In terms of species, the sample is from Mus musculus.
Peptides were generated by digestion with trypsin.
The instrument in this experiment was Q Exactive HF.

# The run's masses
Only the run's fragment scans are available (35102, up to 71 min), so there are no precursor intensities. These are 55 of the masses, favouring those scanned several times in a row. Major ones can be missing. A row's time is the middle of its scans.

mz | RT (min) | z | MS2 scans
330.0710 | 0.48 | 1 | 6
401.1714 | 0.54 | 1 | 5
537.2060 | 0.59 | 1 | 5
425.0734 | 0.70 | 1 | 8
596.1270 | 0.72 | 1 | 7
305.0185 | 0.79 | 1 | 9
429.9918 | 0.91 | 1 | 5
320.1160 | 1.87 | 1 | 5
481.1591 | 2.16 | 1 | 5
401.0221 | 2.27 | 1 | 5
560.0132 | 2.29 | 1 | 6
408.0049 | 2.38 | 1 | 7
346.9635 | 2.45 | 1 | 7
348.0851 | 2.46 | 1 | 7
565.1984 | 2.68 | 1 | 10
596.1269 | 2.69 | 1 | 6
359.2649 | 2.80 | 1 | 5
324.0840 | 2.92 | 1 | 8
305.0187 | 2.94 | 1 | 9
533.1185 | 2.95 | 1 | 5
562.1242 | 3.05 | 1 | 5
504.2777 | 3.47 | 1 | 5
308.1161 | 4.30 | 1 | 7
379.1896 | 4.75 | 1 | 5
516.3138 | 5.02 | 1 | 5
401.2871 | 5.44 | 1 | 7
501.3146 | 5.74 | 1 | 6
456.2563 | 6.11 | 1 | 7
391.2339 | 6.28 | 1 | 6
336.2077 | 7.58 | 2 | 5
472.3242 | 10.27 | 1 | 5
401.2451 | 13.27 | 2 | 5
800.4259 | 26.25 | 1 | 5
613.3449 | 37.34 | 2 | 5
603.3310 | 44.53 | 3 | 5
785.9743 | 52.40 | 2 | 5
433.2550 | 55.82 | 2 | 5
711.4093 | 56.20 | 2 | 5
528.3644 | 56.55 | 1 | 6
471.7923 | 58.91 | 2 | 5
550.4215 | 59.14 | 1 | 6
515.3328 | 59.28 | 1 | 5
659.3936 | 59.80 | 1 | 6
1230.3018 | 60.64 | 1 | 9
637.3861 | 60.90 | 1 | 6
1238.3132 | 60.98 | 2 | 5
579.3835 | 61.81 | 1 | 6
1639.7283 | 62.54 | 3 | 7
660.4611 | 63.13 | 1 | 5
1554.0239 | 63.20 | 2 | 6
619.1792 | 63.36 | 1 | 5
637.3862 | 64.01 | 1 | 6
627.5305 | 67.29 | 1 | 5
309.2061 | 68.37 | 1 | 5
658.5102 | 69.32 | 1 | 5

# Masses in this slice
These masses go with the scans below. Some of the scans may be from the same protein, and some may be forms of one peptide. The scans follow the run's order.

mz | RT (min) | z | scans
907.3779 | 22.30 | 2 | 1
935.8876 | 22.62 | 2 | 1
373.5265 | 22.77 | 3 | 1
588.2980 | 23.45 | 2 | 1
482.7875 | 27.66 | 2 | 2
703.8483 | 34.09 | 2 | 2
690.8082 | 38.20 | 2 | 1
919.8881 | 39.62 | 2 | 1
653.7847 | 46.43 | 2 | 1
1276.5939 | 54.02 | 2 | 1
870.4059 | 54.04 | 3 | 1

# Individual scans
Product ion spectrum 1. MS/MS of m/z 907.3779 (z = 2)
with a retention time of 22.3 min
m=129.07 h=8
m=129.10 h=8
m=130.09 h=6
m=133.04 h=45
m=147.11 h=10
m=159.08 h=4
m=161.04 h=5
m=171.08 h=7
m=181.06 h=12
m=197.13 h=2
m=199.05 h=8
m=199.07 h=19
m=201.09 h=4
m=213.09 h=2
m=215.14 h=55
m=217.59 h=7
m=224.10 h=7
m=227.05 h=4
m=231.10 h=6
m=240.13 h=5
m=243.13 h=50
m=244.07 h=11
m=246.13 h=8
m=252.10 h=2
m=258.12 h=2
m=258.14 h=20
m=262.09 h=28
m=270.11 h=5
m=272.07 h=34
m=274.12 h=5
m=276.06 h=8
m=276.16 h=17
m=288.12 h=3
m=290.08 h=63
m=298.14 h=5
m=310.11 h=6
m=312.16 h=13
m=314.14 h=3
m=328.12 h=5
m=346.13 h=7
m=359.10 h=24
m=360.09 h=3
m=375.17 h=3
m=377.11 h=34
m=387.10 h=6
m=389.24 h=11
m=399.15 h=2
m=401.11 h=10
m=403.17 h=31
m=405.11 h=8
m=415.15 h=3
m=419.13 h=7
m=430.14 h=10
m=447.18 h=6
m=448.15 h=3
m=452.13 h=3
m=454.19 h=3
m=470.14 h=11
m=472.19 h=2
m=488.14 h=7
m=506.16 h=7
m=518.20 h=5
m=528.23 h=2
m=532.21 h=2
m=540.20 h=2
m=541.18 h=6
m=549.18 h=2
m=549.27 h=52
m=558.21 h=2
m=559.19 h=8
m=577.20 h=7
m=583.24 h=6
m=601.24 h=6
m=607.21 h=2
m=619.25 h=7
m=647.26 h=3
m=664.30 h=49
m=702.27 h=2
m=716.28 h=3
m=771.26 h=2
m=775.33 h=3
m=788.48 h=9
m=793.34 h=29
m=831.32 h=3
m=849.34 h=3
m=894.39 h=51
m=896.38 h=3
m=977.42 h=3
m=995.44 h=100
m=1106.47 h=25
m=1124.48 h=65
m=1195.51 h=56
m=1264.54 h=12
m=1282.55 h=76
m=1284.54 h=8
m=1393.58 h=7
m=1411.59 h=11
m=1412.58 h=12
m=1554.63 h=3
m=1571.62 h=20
Interpretation: IEC[+57.0215]ESAETTEDC[+57.0215]IEK
Match confidence: 99%
Fragment ions: 995.44 -> y8, 1282.55 -> y11, 1124.48 -> y9, 290.08 -> internal EC[+57.0215], 1195.51 -> y10, 215.14 -> a2, 549.27 -> y4, 894.39 -> y7, 243.13 -> b2, 664.30 -> y5, 133.04 -> immonium C(cam), 377.11 -> internal C[+57.0215]ES, 272.07 -> internal EC[+57.0215]-H2O, 403.17 -> b3, 793.34 -> y6, 262.09 -> internal EC[+57.0215]-CO, 1106.47 -> y9-H2O, 359.10 -> internal C[+57.0215]ES-H2O, 258.14 -> y2-H2O, 1571.62 -> y13, 276.16 -> y2, 1264.54 -> y11-H2O, 389.24 -> y3, 1411.59 -> y12, 147.11 -> y1, 401.11 -> internal EC[+57.0215]E-H2O, 405.11 -> internal EDC[+57.0215], 276.06 -> internal DC[+57.0215], 246.13 -> internal C[+57.0215]I-CO, 129.10 -> y1-H2O, 506.16 -> internal EC[+57.0215]ES, 1393.58 -> y12-H2O, 346.13 -> internal TED, 419.13 -> internal EC[+57.0215]E, 387.10 -> internal EDC[+57.0215]-H2O, 130.09 -> y1-NH3, 231.10 -> internal ET, 601.24 -> b5-H2O, 328.12 -> internal TED-H2O, 270.11 -> internal ESA-H2O, 274.12 -> internal C[+57.0215]I, 518.20 -> internal EDC[+57.0215]I, 201.09 -> internal AE, 159.08 -> internal SA, 977.42 -> y8-H2O, 288.12 -> internal ESA, 775.33 -> y6-H2O, 448.15 -> internal C[+57.0215]ESA, 375.17 -> a3, 213.09 -> internal ET-H2O, 532.21 -> b4

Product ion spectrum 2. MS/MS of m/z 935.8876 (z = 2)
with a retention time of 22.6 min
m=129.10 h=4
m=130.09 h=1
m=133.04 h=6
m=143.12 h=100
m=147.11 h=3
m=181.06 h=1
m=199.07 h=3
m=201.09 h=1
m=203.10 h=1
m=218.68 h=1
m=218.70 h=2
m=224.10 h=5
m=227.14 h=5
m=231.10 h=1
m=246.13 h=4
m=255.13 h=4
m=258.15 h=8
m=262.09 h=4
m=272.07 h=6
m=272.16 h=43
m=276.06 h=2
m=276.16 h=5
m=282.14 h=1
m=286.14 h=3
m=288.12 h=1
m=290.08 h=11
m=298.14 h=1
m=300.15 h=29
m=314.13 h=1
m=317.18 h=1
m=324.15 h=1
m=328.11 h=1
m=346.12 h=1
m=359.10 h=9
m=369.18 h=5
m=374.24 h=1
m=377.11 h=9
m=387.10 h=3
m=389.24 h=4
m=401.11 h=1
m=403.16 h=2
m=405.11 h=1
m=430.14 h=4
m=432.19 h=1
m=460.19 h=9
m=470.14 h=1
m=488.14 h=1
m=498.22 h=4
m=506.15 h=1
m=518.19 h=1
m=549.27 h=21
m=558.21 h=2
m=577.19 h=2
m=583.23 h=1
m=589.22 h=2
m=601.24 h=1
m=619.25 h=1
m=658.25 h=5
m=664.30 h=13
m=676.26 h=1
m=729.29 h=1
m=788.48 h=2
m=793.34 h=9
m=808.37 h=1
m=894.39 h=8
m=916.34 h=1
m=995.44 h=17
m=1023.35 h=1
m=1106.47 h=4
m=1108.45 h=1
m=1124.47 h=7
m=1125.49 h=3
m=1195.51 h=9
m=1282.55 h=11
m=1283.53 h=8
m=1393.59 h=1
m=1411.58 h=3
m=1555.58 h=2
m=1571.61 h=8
Compared with scan 1, the neutral mass is about 57.02 Da heavier. Recurring here: that scan's y6, y7, y8, y9, y10, y11, y12 and y13. Moved by the same mass: that scan's b2 to 300.15, b3 to 460.19, b4 to 589.22.
Interpretation: [+57.0215]-IEC[+57.0215]ESAETTEDC[+57.0215]IEK
Match confidence: 65%
Other possibilities: IE[+57.0215]C[+57.0215]ESAETTEDC[+57.0215]IEK 5%
The doubt is over which residue is modified.
Fragment ions (first sequence): 143.12 -> a1, 272.16 -> a2, 300.15 -> b2, 549.27 -> y4, 995.44 -> y8, 664.30 -> y5, 290.08 -> internal EC[+57.0215], 1282.55 -> y11, 377.11 -> internal C[+57.0215]ES, 460.19 -> b3, 793.34 -> y6, 1195.51 -> y10, 359.10 -> internal C[+57.0215]ES-H2O, 1571.61 -> y13, 258.15 -> y2-H2O, 894.39 -> y7, 1124.47 -> y9, 272.07 -> internal EC[+57.0215]-H2O, 133.04 -> immonium C(cam), 658.25 -> b5-H2O, 276.16 -> y2, 262.09 -> internal EC[+57.0215]-CO, 498.22 -> y8 2+, 1106.47 -> y9-H2O, 389.24 -> y3, 129.10 -> y1-H2O, 147.11 -> y1, 387.10 -> internal EDC[+57.0215]-H2O, 1411.58 -> y12, 589.22 -> b4, 276.06 -> internal DC[+57.0215], 403.16 -> internal C[+57.0215]IE, 506.15 -> internal EC[+57.0215]ES, 729.29 -> b6-H2O, 130.09 -> y1-NH3, 346.12 -> internal TED, 231.10 -> internal ET, 282.14 -> b2-H2O, 288.12 -> internal ESA, 1393.59 -> y12-H2O, 201.09 -> internal AE, 676.26 -> b5, 518.19 -> internal EDC[+57.0215]I, 432.19 -> a3, 405.11 -> internal EDC[+57.0215], 203.10 -> internal TT, 328.11 -> internal TED-H2O

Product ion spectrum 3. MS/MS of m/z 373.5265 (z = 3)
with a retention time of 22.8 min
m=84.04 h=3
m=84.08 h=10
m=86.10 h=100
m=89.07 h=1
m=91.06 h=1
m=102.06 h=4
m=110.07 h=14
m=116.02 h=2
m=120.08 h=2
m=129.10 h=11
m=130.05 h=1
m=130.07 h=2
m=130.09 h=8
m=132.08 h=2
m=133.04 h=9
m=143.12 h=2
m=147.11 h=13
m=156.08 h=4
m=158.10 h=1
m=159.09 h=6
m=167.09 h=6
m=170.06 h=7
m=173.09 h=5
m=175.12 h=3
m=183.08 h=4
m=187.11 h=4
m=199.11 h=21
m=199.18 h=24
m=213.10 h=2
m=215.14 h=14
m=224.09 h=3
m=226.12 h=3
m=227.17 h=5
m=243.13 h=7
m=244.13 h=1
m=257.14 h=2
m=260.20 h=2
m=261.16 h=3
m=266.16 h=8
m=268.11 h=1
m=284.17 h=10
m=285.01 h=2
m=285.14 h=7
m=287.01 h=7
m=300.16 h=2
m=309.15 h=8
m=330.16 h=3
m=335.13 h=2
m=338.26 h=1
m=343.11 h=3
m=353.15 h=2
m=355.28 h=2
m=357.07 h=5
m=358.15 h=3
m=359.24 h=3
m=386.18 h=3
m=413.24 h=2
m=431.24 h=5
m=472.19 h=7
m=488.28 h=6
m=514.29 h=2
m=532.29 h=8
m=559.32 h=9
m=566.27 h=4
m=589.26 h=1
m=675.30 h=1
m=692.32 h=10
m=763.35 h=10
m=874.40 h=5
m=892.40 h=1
Interpretation: LLEAC[+57.0215]TFHK
Match confidence: 99%
Fragment ions: 86.10 -> immonium L/I, 199.18 -> a2, 215.14 -> internal LE-CO, 110.07 -> immonium H, 147.11 -> y1, 129.10 -> y1-H2O, 284.17 -> y2, 84.08 -> immonium K-NH3, 763.35 -> y6, 692.32 -> y5, 133.04 -> immonium C(cam), 130.09 -> y1-NH3, 532.29 -> y4, 266.16 -> y2-H2O, 285.14 -> internal FH, 243.13 -> internal LE, 227.17 -> b2, 102.06 -> immonium E, 84.04 -> immonium E-H2O, 386.18 -> internal TFH, 120.08 -> immonium F, 257.14 -> internal FH-CO, 892.40 -> y7

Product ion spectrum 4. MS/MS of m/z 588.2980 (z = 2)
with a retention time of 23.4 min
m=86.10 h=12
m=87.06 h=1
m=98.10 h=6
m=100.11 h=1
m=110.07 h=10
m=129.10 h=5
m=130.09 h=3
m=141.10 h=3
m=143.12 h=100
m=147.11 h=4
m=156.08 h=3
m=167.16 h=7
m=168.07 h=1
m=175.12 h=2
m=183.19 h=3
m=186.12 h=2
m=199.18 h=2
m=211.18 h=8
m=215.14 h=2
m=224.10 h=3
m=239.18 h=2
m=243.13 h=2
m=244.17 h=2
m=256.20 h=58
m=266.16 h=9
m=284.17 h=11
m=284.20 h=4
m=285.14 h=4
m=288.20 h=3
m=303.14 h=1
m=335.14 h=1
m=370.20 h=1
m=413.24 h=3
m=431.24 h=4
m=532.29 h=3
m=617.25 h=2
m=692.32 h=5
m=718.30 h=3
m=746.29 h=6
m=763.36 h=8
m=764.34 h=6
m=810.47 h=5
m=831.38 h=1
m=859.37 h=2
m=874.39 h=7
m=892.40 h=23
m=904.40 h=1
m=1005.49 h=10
Compared with scan 3, the neutral mass is about 57.02 Da heavier. Shared peaks include that scan's y1, y2, y4, y5, y6 and y7. Moved by the same mass: that scan's b2 to 284.20.
Interpretation: [+57.0215]-LLEAC[+57.0215]TFHK
Match confidence: 85%
Fragment ions: 143.12 -> a1, 256.20 -> a2, 892.40 -> y7, 86.10 -> immonium L/I, 284.17 -> y2, 1005.49 -> y8, 110.07 -> immonium H, 266.16 -> y2-H2O, 763.36 -> y6, 874.39 -> y7-H2O, 692.32 -> y5, 129.10 -> y1-H2O, 284.20 -> b2, 285.14 -> internal FH, 431.24 -> y3, 147.11 -> y1, 532.29 -> y4, 413.24 -> b3, 130.09 -> y1-NH3, 215.14 -> internal LE-CO, 243.13 -> internal LE

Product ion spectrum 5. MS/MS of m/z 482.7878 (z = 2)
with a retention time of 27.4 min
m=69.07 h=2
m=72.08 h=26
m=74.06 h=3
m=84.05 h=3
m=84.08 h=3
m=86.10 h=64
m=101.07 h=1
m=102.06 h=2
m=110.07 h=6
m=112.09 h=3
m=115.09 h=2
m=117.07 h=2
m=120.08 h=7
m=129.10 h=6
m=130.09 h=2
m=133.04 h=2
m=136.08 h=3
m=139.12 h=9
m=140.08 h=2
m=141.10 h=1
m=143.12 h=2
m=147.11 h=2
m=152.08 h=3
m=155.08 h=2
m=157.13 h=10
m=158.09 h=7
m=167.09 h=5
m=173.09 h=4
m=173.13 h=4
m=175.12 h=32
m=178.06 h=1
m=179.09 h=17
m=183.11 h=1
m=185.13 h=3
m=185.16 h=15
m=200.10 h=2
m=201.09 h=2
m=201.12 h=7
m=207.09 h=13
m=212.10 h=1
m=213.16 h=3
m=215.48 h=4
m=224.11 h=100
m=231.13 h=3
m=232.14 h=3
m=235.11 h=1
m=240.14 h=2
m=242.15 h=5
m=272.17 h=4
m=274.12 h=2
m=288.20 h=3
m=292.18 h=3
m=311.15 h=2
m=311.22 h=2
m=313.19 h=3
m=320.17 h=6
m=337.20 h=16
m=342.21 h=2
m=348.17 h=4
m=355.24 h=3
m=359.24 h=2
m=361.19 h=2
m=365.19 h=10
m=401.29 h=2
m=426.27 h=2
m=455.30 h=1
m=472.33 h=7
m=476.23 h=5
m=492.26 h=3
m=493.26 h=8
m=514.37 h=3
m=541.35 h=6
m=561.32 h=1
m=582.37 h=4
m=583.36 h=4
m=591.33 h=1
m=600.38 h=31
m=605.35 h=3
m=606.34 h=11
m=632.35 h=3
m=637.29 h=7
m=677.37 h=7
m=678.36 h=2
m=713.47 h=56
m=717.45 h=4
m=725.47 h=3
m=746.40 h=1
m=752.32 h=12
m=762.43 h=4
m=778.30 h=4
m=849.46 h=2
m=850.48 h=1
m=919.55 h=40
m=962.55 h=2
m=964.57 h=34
Interpretation: [+43.0058]-HIAQLAIR
Match confidence: 35%
Fragment ions: 86.10 -> immonium L/I, 964.57 -> precursor, 175.12 -> y1, 600.38 -> y5, 337.20 -> a3, 606.34 -> b5, 365.19 -> b3, 493.26 -> b4, 158.09 -> y1-NH3, 677.37 -> b6, 472.33 -> y4, 110.07 -> immonium H, 476.23 -> b4-NH3, 583.36 -> y5-NH3, 292.18 -> y5-NH3 2+, 84.05 -> immonium Q-NH3, 313.19 -> internal IAQ, 288.20 -> y2, 112.09 -> immonium R-NH3, 359.24 -> y3, 426.27 -> internal IAQL, 342.21 -> y3-NH3, 101.07 -> immonium Q, 455.30 -> y4-NH3

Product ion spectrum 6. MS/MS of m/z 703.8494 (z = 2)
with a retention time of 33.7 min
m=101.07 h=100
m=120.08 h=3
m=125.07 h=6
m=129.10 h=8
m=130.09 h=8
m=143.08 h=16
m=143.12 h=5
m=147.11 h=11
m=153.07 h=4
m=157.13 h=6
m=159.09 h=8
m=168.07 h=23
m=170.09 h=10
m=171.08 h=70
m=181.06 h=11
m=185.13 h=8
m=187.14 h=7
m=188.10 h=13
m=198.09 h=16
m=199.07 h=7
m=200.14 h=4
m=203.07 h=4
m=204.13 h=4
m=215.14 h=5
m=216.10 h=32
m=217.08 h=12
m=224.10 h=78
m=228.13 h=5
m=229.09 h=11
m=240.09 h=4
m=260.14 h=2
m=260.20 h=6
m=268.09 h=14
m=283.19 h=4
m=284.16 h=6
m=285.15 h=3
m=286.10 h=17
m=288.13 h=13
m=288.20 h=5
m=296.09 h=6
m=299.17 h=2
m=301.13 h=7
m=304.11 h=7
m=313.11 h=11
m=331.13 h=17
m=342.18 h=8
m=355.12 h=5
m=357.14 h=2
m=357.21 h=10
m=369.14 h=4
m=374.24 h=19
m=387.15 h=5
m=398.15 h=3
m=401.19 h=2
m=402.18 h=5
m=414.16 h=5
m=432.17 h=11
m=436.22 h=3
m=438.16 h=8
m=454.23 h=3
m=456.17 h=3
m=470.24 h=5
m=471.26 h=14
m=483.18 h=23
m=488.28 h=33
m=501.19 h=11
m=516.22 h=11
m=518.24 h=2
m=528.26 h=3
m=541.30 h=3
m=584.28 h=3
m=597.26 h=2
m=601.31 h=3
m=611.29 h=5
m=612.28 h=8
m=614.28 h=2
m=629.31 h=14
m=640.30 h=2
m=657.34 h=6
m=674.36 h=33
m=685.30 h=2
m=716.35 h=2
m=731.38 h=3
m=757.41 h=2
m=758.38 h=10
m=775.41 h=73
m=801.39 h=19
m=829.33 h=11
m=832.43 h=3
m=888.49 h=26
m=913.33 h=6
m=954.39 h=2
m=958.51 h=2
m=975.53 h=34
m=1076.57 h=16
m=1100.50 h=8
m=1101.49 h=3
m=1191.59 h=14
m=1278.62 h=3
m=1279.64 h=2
Interpretation: [+57.0215]-ASDTSITWNNLK
Match confidence: 85%
Fragment ions: 101.07 -> a1, 775.41 -> y6, 975.53 -> y8, 488.28 -> y4, 674.36 -> y5, 216.10 -> b2, 888.49 -> y7, 374.24 -> y3, 331.13 -> b3, 286.10 -> internal SDT-H2O, 1076.57 -> y9, 198.09 -> b2-H2O, 471.26 -> y4-NH3, 1191.59 -> y10, 288.13 -> internal TW, 188.10 -> a2, 217.08 -> internal DT, 313.11 -> b3-H2O, 516.22 -> internal TWNN, 147.11 -> y1, 501.19 -> b5-H2O, 229.09 -> internal NN, 432.17 -> b4, 758.38 -> y6-NH3, 357.21 -> y3-NH3, 130.09 -> y1-NH3, 159.09 -> immonium W, 129.10 -> y1-H2O, 342.18 -> internal NNL, 301.13 -> internal WN, 304.11 -> internal SDT, 187.14 -> internal IT-CO, 199.07 -> internal DT-H2O, 260.20 -> y2, 657.34 -> y5-NH3, 228.13 -> internal NL, 215.14 -> internal IT, 402.18 -> internal TWN, 414.16 -> b4-H2O, 203.07 -> internal SD, 200.14 -> internal NL-CO, 1278.62 -> y11, 260.14 -> internal TW-CO, 958.51 -> y8-NH3, 757.41 -> y6-H2O, 614.28 -> b6-H2O

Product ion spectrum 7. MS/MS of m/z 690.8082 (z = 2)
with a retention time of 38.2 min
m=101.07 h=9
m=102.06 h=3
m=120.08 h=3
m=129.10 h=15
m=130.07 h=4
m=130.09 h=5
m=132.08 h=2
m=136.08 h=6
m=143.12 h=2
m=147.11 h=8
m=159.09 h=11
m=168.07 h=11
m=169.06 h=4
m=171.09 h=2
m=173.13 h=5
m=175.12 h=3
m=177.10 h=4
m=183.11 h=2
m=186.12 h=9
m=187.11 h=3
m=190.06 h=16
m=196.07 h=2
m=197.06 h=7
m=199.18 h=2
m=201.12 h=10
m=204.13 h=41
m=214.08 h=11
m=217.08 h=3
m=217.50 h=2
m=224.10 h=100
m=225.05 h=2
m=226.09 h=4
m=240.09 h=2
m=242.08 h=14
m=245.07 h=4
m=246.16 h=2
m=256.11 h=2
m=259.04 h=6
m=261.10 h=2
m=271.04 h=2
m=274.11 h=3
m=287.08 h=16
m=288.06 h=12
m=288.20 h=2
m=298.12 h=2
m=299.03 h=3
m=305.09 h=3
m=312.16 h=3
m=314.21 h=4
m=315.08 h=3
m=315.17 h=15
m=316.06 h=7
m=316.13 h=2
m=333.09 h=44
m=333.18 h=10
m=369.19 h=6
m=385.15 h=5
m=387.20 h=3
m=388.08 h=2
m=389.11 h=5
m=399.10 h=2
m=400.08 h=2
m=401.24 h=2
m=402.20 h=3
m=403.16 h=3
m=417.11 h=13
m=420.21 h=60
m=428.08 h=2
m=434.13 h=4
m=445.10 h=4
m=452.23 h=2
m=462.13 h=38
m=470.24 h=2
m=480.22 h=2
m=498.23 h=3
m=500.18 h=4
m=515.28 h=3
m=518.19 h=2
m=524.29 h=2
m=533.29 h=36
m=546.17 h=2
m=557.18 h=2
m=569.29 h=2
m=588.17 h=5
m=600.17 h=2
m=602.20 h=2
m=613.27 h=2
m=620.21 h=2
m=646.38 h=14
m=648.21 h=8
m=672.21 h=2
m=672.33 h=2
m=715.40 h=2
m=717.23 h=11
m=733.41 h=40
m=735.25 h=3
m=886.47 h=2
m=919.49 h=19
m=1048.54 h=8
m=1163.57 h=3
Interpretation: [+57.0215]-C[+57.0215]DEWSIISEGK
Match confidence: 90%
Fragment ions: 420.21 -> y4, 333.09 -> b2, 204.13 -> y2, 733.41 -> y7, 462.13 -> b3, 533.29 -> y5, 919.49 -> y8, 190.06 -> a1, 315.17 -> y3-H2O, 129.10 -> y1-H2O, 646.38 -> y6, 159.09 -> immonium W, 717.23 -> b5-H2O, 333.18 -> y3, 201.12 -> internal SI, 186.12 -> y2-H2O, 147.11 -> y1, 648.21 -> b4, 1048.54 -> y9, 173.13 -> internal SI-CO, 385.15 -> internal EWS-H2O, 130.09 -> y1-NH3, 434.13 -> a3, 314.21 -> internal SII, 245.07 -> internal DE, 735.25 -> b5, 402.20 -> y4-H2O, 515.28 -> y5-H2O, 1163.57 -> y10, 305.09 -> a2, 102.06 -> immonium E, 315.08 -> b2-H2O, 274.11 -> internal SEG, 217.08 -> internal SE, 187.11 -> y2-NH3, 403.16 -> internal EWS, 620.21 -> a4, 715.40 -> y7-H2O, 518.19 -> internal DEWS, 183.11 -> internal SI-H2O, 401.24 -> internal SIIS, 316.13 -> internal EW, 298.12 -> internal EW-H2O

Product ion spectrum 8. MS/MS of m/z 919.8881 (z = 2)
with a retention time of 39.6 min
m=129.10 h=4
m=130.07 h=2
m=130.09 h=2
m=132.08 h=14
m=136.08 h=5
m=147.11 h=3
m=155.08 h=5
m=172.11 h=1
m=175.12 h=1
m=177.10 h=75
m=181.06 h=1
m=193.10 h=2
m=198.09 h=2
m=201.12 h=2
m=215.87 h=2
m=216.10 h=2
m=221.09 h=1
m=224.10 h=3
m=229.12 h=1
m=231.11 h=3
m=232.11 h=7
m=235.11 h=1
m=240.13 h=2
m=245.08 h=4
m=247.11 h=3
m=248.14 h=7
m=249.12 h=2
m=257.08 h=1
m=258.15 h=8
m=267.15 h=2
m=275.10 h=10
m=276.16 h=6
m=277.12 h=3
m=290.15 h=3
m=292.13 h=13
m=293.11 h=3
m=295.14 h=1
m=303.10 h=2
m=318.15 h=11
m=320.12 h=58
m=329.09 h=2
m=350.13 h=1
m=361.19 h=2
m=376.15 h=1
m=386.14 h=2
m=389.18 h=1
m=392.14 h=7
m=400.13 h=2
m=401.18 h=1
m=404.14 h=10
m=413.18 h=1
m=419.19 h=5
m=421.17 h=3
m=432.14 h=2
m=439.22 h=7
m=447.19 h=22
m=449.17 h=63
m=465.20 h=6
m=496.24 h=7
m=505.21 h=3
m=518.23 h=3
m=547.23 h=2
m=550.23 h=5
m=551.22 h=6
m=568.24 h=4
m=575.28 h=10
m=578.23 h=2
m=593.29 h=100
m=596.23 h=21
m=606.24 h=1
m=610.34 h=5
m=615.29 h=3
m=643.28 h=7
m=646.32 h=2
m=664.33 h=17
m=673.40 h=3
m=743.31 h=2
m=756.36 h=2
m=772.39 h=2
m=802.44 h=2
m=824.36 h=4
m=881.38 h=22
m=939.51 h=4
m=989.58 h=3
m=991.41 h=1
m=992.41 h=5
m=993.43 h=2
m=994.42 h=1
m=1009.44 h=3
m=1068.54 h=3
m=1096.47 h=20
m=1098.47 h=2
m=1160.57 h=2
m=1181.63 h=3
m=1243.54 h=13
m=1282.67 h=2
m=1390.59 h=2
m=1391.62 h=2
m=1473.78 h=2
Interpretation: [+57.0215]-FDEFFSQGC[+57.0215]APGYEK
Match confidence: 70%
Fragment ions: 593.29 -> y5, 177.10 -> a1, 449.17 -> b3, 320.12 -> b2, 881.38 -> y8, 447.19 -> internal PGYE, 596.23 -> b4, 1096.47 -> y10, 664.33 -> y6, 292.13 -> a2, 1243.54 -> y11, 318.15 -> internal PGY, 575.28 -> y5-H2O, 258.15 -> y2-H2O, 496.24 -> y4, 439.22 -> y3, 392.14 -> internal DEF, 276.16 -> y2, 155.08 -> internal PG, 136.08 -> immonium Y, 992.41 -> y9-NH3, 568.24 -> a4, 824.36 -> y7, 245.08 -> internal DE, 129.10 -> y1-H2O, 1009.44 -> y9, 147.11 -> y1, 277.12 -> internal EF, 646.32 -> y6-H2O, 130.09 -> y1-NH3, 743.31 -> b5, 198.09 -> internal SQ-H2O, 267.15 -> internal FF-CO, 249.12 -> internal EF-CO, 578.23 -> b4-H2O, 193.10 -> internal GY-CO, 216.10 -> internal SQ, 350.13 -> internal GYE, 221.09 -> internal GY, 235.11 -> internal FS, 389.18 -> internal APGY, 295.14 -> internal FF

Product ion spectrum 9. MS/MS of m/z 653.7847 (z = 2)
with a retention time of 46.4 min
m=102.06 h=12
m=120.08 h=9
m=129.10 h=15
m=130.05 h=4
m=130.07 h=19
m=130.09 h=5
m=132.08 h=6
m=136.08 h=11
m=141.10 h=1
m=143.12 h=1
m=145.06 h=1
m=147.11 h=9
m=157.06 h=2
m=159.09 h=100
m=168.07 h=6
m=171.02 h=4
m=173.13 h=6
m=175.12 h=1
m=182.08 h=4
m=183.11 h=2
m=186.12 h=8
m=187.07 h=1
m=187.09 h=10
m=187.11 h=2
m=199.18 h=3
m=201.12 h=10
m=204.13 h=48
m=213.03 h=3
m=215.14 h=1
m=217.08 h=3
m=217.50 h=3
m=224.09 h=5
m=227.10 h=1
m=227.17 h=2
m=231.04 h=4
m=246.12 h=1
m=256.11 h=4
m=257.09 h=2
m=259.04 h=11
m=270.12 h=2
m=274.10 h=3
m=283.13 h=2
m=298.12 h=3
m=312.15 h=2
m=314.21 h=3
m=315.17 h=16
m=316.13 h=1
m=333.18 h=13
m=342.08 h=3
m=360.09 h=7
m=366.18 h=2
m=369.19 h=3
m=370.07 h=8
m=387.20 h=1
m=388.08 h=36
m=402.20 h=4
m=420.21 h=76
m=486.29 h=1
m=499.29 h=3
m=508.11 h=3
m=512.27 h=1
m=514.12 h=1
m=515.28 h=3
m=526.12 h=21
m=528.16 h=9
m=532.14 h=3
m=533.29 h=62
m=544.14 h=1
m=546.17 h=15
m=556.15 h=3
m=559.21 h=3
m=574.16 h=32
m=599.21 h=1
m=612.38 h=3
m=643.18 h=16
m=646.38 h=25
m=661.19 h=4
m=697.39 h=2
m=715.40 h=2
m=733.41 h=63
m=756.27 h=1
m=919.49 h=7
Compared with scan 7, this peptide measures about 74.05 Da lighter. Recurring here: that scan's y1, y2, y3, y4, y5, y6, y7 and y8. Shifted by that mass: that scan's b2 to 259.04, b3 to 388.08, b4 to 574.16, b5 to 661.19.
Interpretation: C[+39.9949]DEWSIISEGK
Match confidence: 75%
Fragment ions: 159.09 -> immonium W, 420.21 -> y4, 733.41 -> y7, 533.29 -> y5, 204.13 -> y2, 388.08 -> b3, 574.16 -> b4, 646.38 -> y6, 643.18 -> b5-H2O, 315.17 -> y3-H2O, 129.10 -> y1-H2O, 546.17 -> a4, 333.18 -> y3, 102.06 -> immonium E, 259.04 -> b2, 201.12 -> internal SI, 147.11 -> y1, 370.07 -> b3-H2O, 186.12 -> y2-H2O, 360.09 -> a3, 919.49 -> y8, 173.13 -> internal SI-CO, 130.09 -> y1-NH3, 661.19 -> b5, 231.04 -> a2, 402.20 -> y4-H2O, 515.28 -> y5-H2O, 298.12 -> internal EW-H2O, 199.18 -> internal II-CO, 556.15 -> b4-H2O, 217.08 -> internal SE, 314.21 -> internal SII, 274.10 -> internal SEG, 187.11 -> y2-NH3, 227.17 -> internal II, 183.11 -> internal SI-H2O, 715.40 -> y7-H2O, 756.27 -> b6-H2O, 316.13 -> internal EW, 187.07 -> internal EG

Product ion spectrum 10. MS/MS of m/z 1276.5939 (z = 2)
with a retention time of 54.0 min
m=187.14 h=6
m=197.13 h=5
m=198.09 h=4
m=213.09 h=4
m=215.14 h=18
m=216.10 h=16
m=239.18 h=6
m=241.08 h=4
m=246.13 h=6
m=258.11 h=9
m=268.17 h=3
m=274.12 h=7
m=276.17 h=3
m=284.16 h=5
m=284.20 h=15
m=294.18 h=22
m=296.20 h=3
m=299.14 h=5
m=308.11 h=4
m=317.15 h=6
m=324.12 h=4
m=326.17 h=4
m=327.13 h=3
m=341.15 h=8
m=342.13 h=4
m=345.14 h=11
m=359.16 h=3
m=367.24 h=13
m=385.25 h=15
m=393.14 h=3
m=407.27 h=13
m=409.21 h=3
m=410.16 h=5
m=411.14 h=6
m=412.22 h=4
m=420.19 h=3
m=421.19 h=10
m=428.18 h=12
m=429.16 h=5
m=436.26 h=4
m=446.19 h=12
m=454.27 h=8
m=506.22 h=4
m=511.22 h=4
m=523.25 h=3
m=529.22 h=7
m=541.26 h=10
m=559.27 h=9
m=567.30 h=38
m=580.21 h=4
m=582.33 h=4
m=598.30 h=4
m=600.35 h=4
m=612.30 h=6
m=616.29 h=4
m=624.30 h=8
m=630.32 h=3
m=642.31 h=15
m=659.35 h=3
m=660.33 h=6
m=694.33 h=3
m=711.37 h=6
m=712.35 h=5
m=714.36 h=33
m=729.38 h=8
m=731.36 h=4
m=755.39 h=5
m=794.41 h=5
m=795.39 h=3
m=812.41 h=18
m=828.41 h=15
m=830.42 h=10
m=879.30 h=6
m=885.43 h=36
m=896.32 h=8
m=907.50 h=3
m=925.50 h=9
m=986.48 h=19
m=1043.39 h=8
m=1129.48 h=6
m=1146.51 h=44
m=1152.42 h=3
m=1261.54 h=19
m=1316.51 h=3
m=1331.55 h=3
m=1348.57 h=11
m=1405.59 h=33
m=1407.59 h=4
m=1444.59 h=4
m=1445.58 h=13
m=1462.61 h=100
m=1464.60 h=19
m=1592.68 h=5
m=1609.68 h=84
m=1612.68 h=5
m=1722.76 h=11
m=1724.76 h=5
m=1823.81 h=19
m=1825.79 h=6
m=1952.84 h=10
Interpretation: AVLTSQETLFGGSDC[+57.0215]TGNFC[+57.0215]LFK
Match confidence: 99%
Fragment ions: 1462.61 -> y13, 1609.68 -> y14, 1146.51 -> y9, 567.30 -> y4, 885.43 -> y7, 714.36 -> y5, 1405.59 -> y12, 294.18 -> y2, 1823.81 -> y16, 986.48 -> y8, 1261.54 -> y10, 215.14 -> internal LT, 812.41 -> b8-H2O, 216.10 -> internal SQ, 284.20 -> b3, 385.25 -> b4, 828.41 -> y6, 1445.58 -> y13-NH3, 367.24 -> b4-H2O, 407.27 -> y3, 446.19 -> internal TSQE, 1722.76 -> y15, 1348.57 -> y11, 345.14 -> internal SQE, 1952.84 -> y17, 830.42 -> b8, 421.19 -> internal FC[+57.0215]L, 925.50 -> b9-H2O, 258.11 -> internal QE, 729.38 -> b7, 341.15 -> internal QET-H2O, 454.27 -> b5-H2O, 274.12 -> internal C[+57.0215]L, 187.14 -> internal LT-CO, 317.15 -> internal TSQ, 1129.48 -> y9-NH3, 711.37 -> b7-H2O, 246.13 -> internal C[+57.0215]L-CO, 299.14 -> internal TSQ-H2O, 197.13 -> internal LT-H2O, 712.35 -> b7-NH3, 1444.59 -> y13-H2O, 582.33 -> b6-H2O, 308.11 -> internal FC[+57.0215], 198.09 -> internal SQ-H2O, 359.16 -> internal QET, 276.17 -> y2-H2O, 327.13 -> internal SQE-H2O, 420.19 -> internal TGNF, 1331.55 -> y11-NH3

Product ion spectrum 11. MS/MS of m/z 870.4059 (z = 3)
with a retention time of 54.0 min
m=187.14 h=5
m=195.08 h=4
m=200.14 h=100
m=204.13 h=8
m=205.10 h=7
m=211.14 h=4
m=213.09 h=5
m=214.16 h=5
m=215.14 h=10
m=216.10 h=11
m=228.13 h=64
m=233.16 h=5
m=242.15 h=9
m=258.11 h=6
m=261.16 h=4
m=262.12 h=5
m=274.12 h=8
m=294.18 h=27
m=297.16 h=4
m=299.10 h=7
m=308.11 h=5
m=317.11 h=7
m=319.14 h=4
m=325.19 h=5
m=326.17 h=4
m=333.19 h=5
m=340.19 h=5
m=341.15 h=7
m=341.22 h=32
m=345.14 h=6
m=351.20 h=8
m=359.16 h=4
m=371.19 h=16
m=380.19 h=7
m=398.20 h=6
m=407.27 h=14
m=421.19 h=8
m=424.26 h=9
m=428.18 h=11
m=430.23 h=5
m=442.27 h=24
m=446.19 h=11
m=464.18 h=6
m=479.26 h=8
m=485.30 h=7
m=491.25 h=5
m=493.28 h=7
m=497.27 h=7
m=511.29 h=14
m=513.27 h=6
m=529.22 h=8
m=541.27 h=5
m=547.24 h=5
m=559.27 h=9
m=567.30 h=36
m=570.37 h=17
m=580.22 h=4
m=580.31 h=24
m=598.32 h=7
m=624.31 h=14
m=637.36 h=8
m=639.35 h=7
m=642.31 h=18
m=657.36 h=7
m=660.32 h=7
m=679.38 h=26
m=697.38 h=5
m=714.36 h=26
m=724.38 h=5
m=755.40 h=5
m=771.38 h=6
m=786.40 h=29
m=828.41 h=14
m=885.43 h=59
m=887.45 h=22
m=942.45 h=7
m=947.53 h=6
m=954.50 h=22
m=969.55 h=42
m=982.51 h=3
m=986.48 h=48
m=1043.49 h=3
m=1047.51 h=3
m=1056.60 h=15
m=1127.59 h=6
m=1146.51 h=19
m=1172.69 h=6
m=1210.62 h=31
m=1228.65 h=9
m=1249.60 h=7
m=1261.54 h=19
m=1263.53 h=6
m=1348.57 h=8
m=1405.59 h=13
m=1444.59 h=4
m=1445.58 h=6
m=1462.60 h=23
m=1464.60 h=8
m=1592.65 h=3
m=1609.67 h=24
Against scan 10, the neutral mass is about 57.02 Da heavier. Recurring here: scan 10's y7, y8, y9, y10, y11, y12, y13 and y14. Moved by the same mass: scan 10's b3 to 341.22, b4 to 442.27, b7 to 786.40, b8 to 887.45.
Interpretation: [+57.0215]-AVLTSQETLFGGSDC[+57.0215]TGNFC[+57.0215]LFK
Match confidence: 75%
Fragment ions: 200.14 -> a2, 228.13 -> b2, 885.43 -> y7, 986.48 -> y8, 567.30 -> y4, 341.22 -> b3, 786.40 -> b7, 294.18 -> y2, 714.36 -> y5, 442.27 -> b4, 1609.67 -> y14, 1462.60 -> y13, 887.45 -> b8, 1146.51 -> y9, 1261.54 -> y10, 407.27 -> y3, 511.29 -> b5-H2O, 828.41 -> y6, 1405.59 -> y12, 216.10 -> internal SQ, 446.19 -> internal TSQE, 215.14 -> internal LT, 424.26 -> b4-H2O, 204.13 -> y3 2+, 274.12 -> internal C[+57.0215]L, 1348.57 -> y11, 421.19 -> internal FC[+57.0215]L, 205.10 -> internal FG, 341.15 -> internal QET-H2O, 317.11 -> internal GGSD, 639.35 -> b6-H2O, 657.36 -> b6, 1445.58 -> y13-NH3, 258.11 -> internal QE, 345.14 -> internal SQE, 187.14 -> internal LT-CO, 430.23 -> internal LTSQ, 491.25 -> internal ETLF, 262.12 -> internal NF, 308.11 -> internal FC[+57.0215], 319.14 -> internal GNF, 359.16 -> internal QET, 1444.59 -> y13-H2O, 1592.65 -> y14-NH3, 982.51 -> b9-H2O

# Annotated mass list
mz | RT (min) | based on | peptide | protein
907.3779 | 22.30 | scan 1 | IEC[+57.0215]ESAETTEDC[+57.0215]IEK | Tf
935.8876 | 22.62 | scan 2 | [+57.0215]-IEC[+57.0215]ESAETTEDC[+57.0215]IEK (uncertain) | Tf, if the peptide is right
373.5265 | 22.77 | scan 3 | LLEAC[+57.0215]TFHK | Tf
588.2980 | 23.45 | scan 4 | [+57.0215]-LLEAC[+57.0215]TFHK | Tf
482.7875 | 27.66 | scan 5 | [+43.0058]-HIAQLAIR (only a guess) | -
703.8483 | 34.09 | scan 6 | [+57.0215]-ASDTSITWNNLK | Tf
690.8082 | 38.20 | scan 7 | [+57.0215]-C[+57.0215]DEWSIISEGK | Tf
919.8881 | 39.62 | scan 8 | [+57.0215]-FDEFFSQGC[+57.0215]APGYEK (uncertain) | Tf, if the peptide is right
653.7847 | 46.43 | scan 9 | C[+39.9949]DEWSIISEGK (uncertain) | Tf, if the peptide is right
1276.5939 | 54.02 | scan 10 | AVLTSQETLFGGSDC[+57.0215]TGNFC[+57.0215]LFK | Tf
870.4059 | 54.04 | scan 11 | [+57.0215]-AVLTSQETLFGGSDC[+57.0215]TGNFC[+57.0215]LFK (uncertain) | Tf, if the peptide is right

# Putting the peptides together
- Scans 1, 3, 4, 6, 7 and 10: 5 peptides of Serotransferrin (Tf, Q921I1). These scans cover residues 373-398, 456-467, 619-641 and 688-696 of its 697 residues. Scans 2, 8, 9 and 11 may belong here too.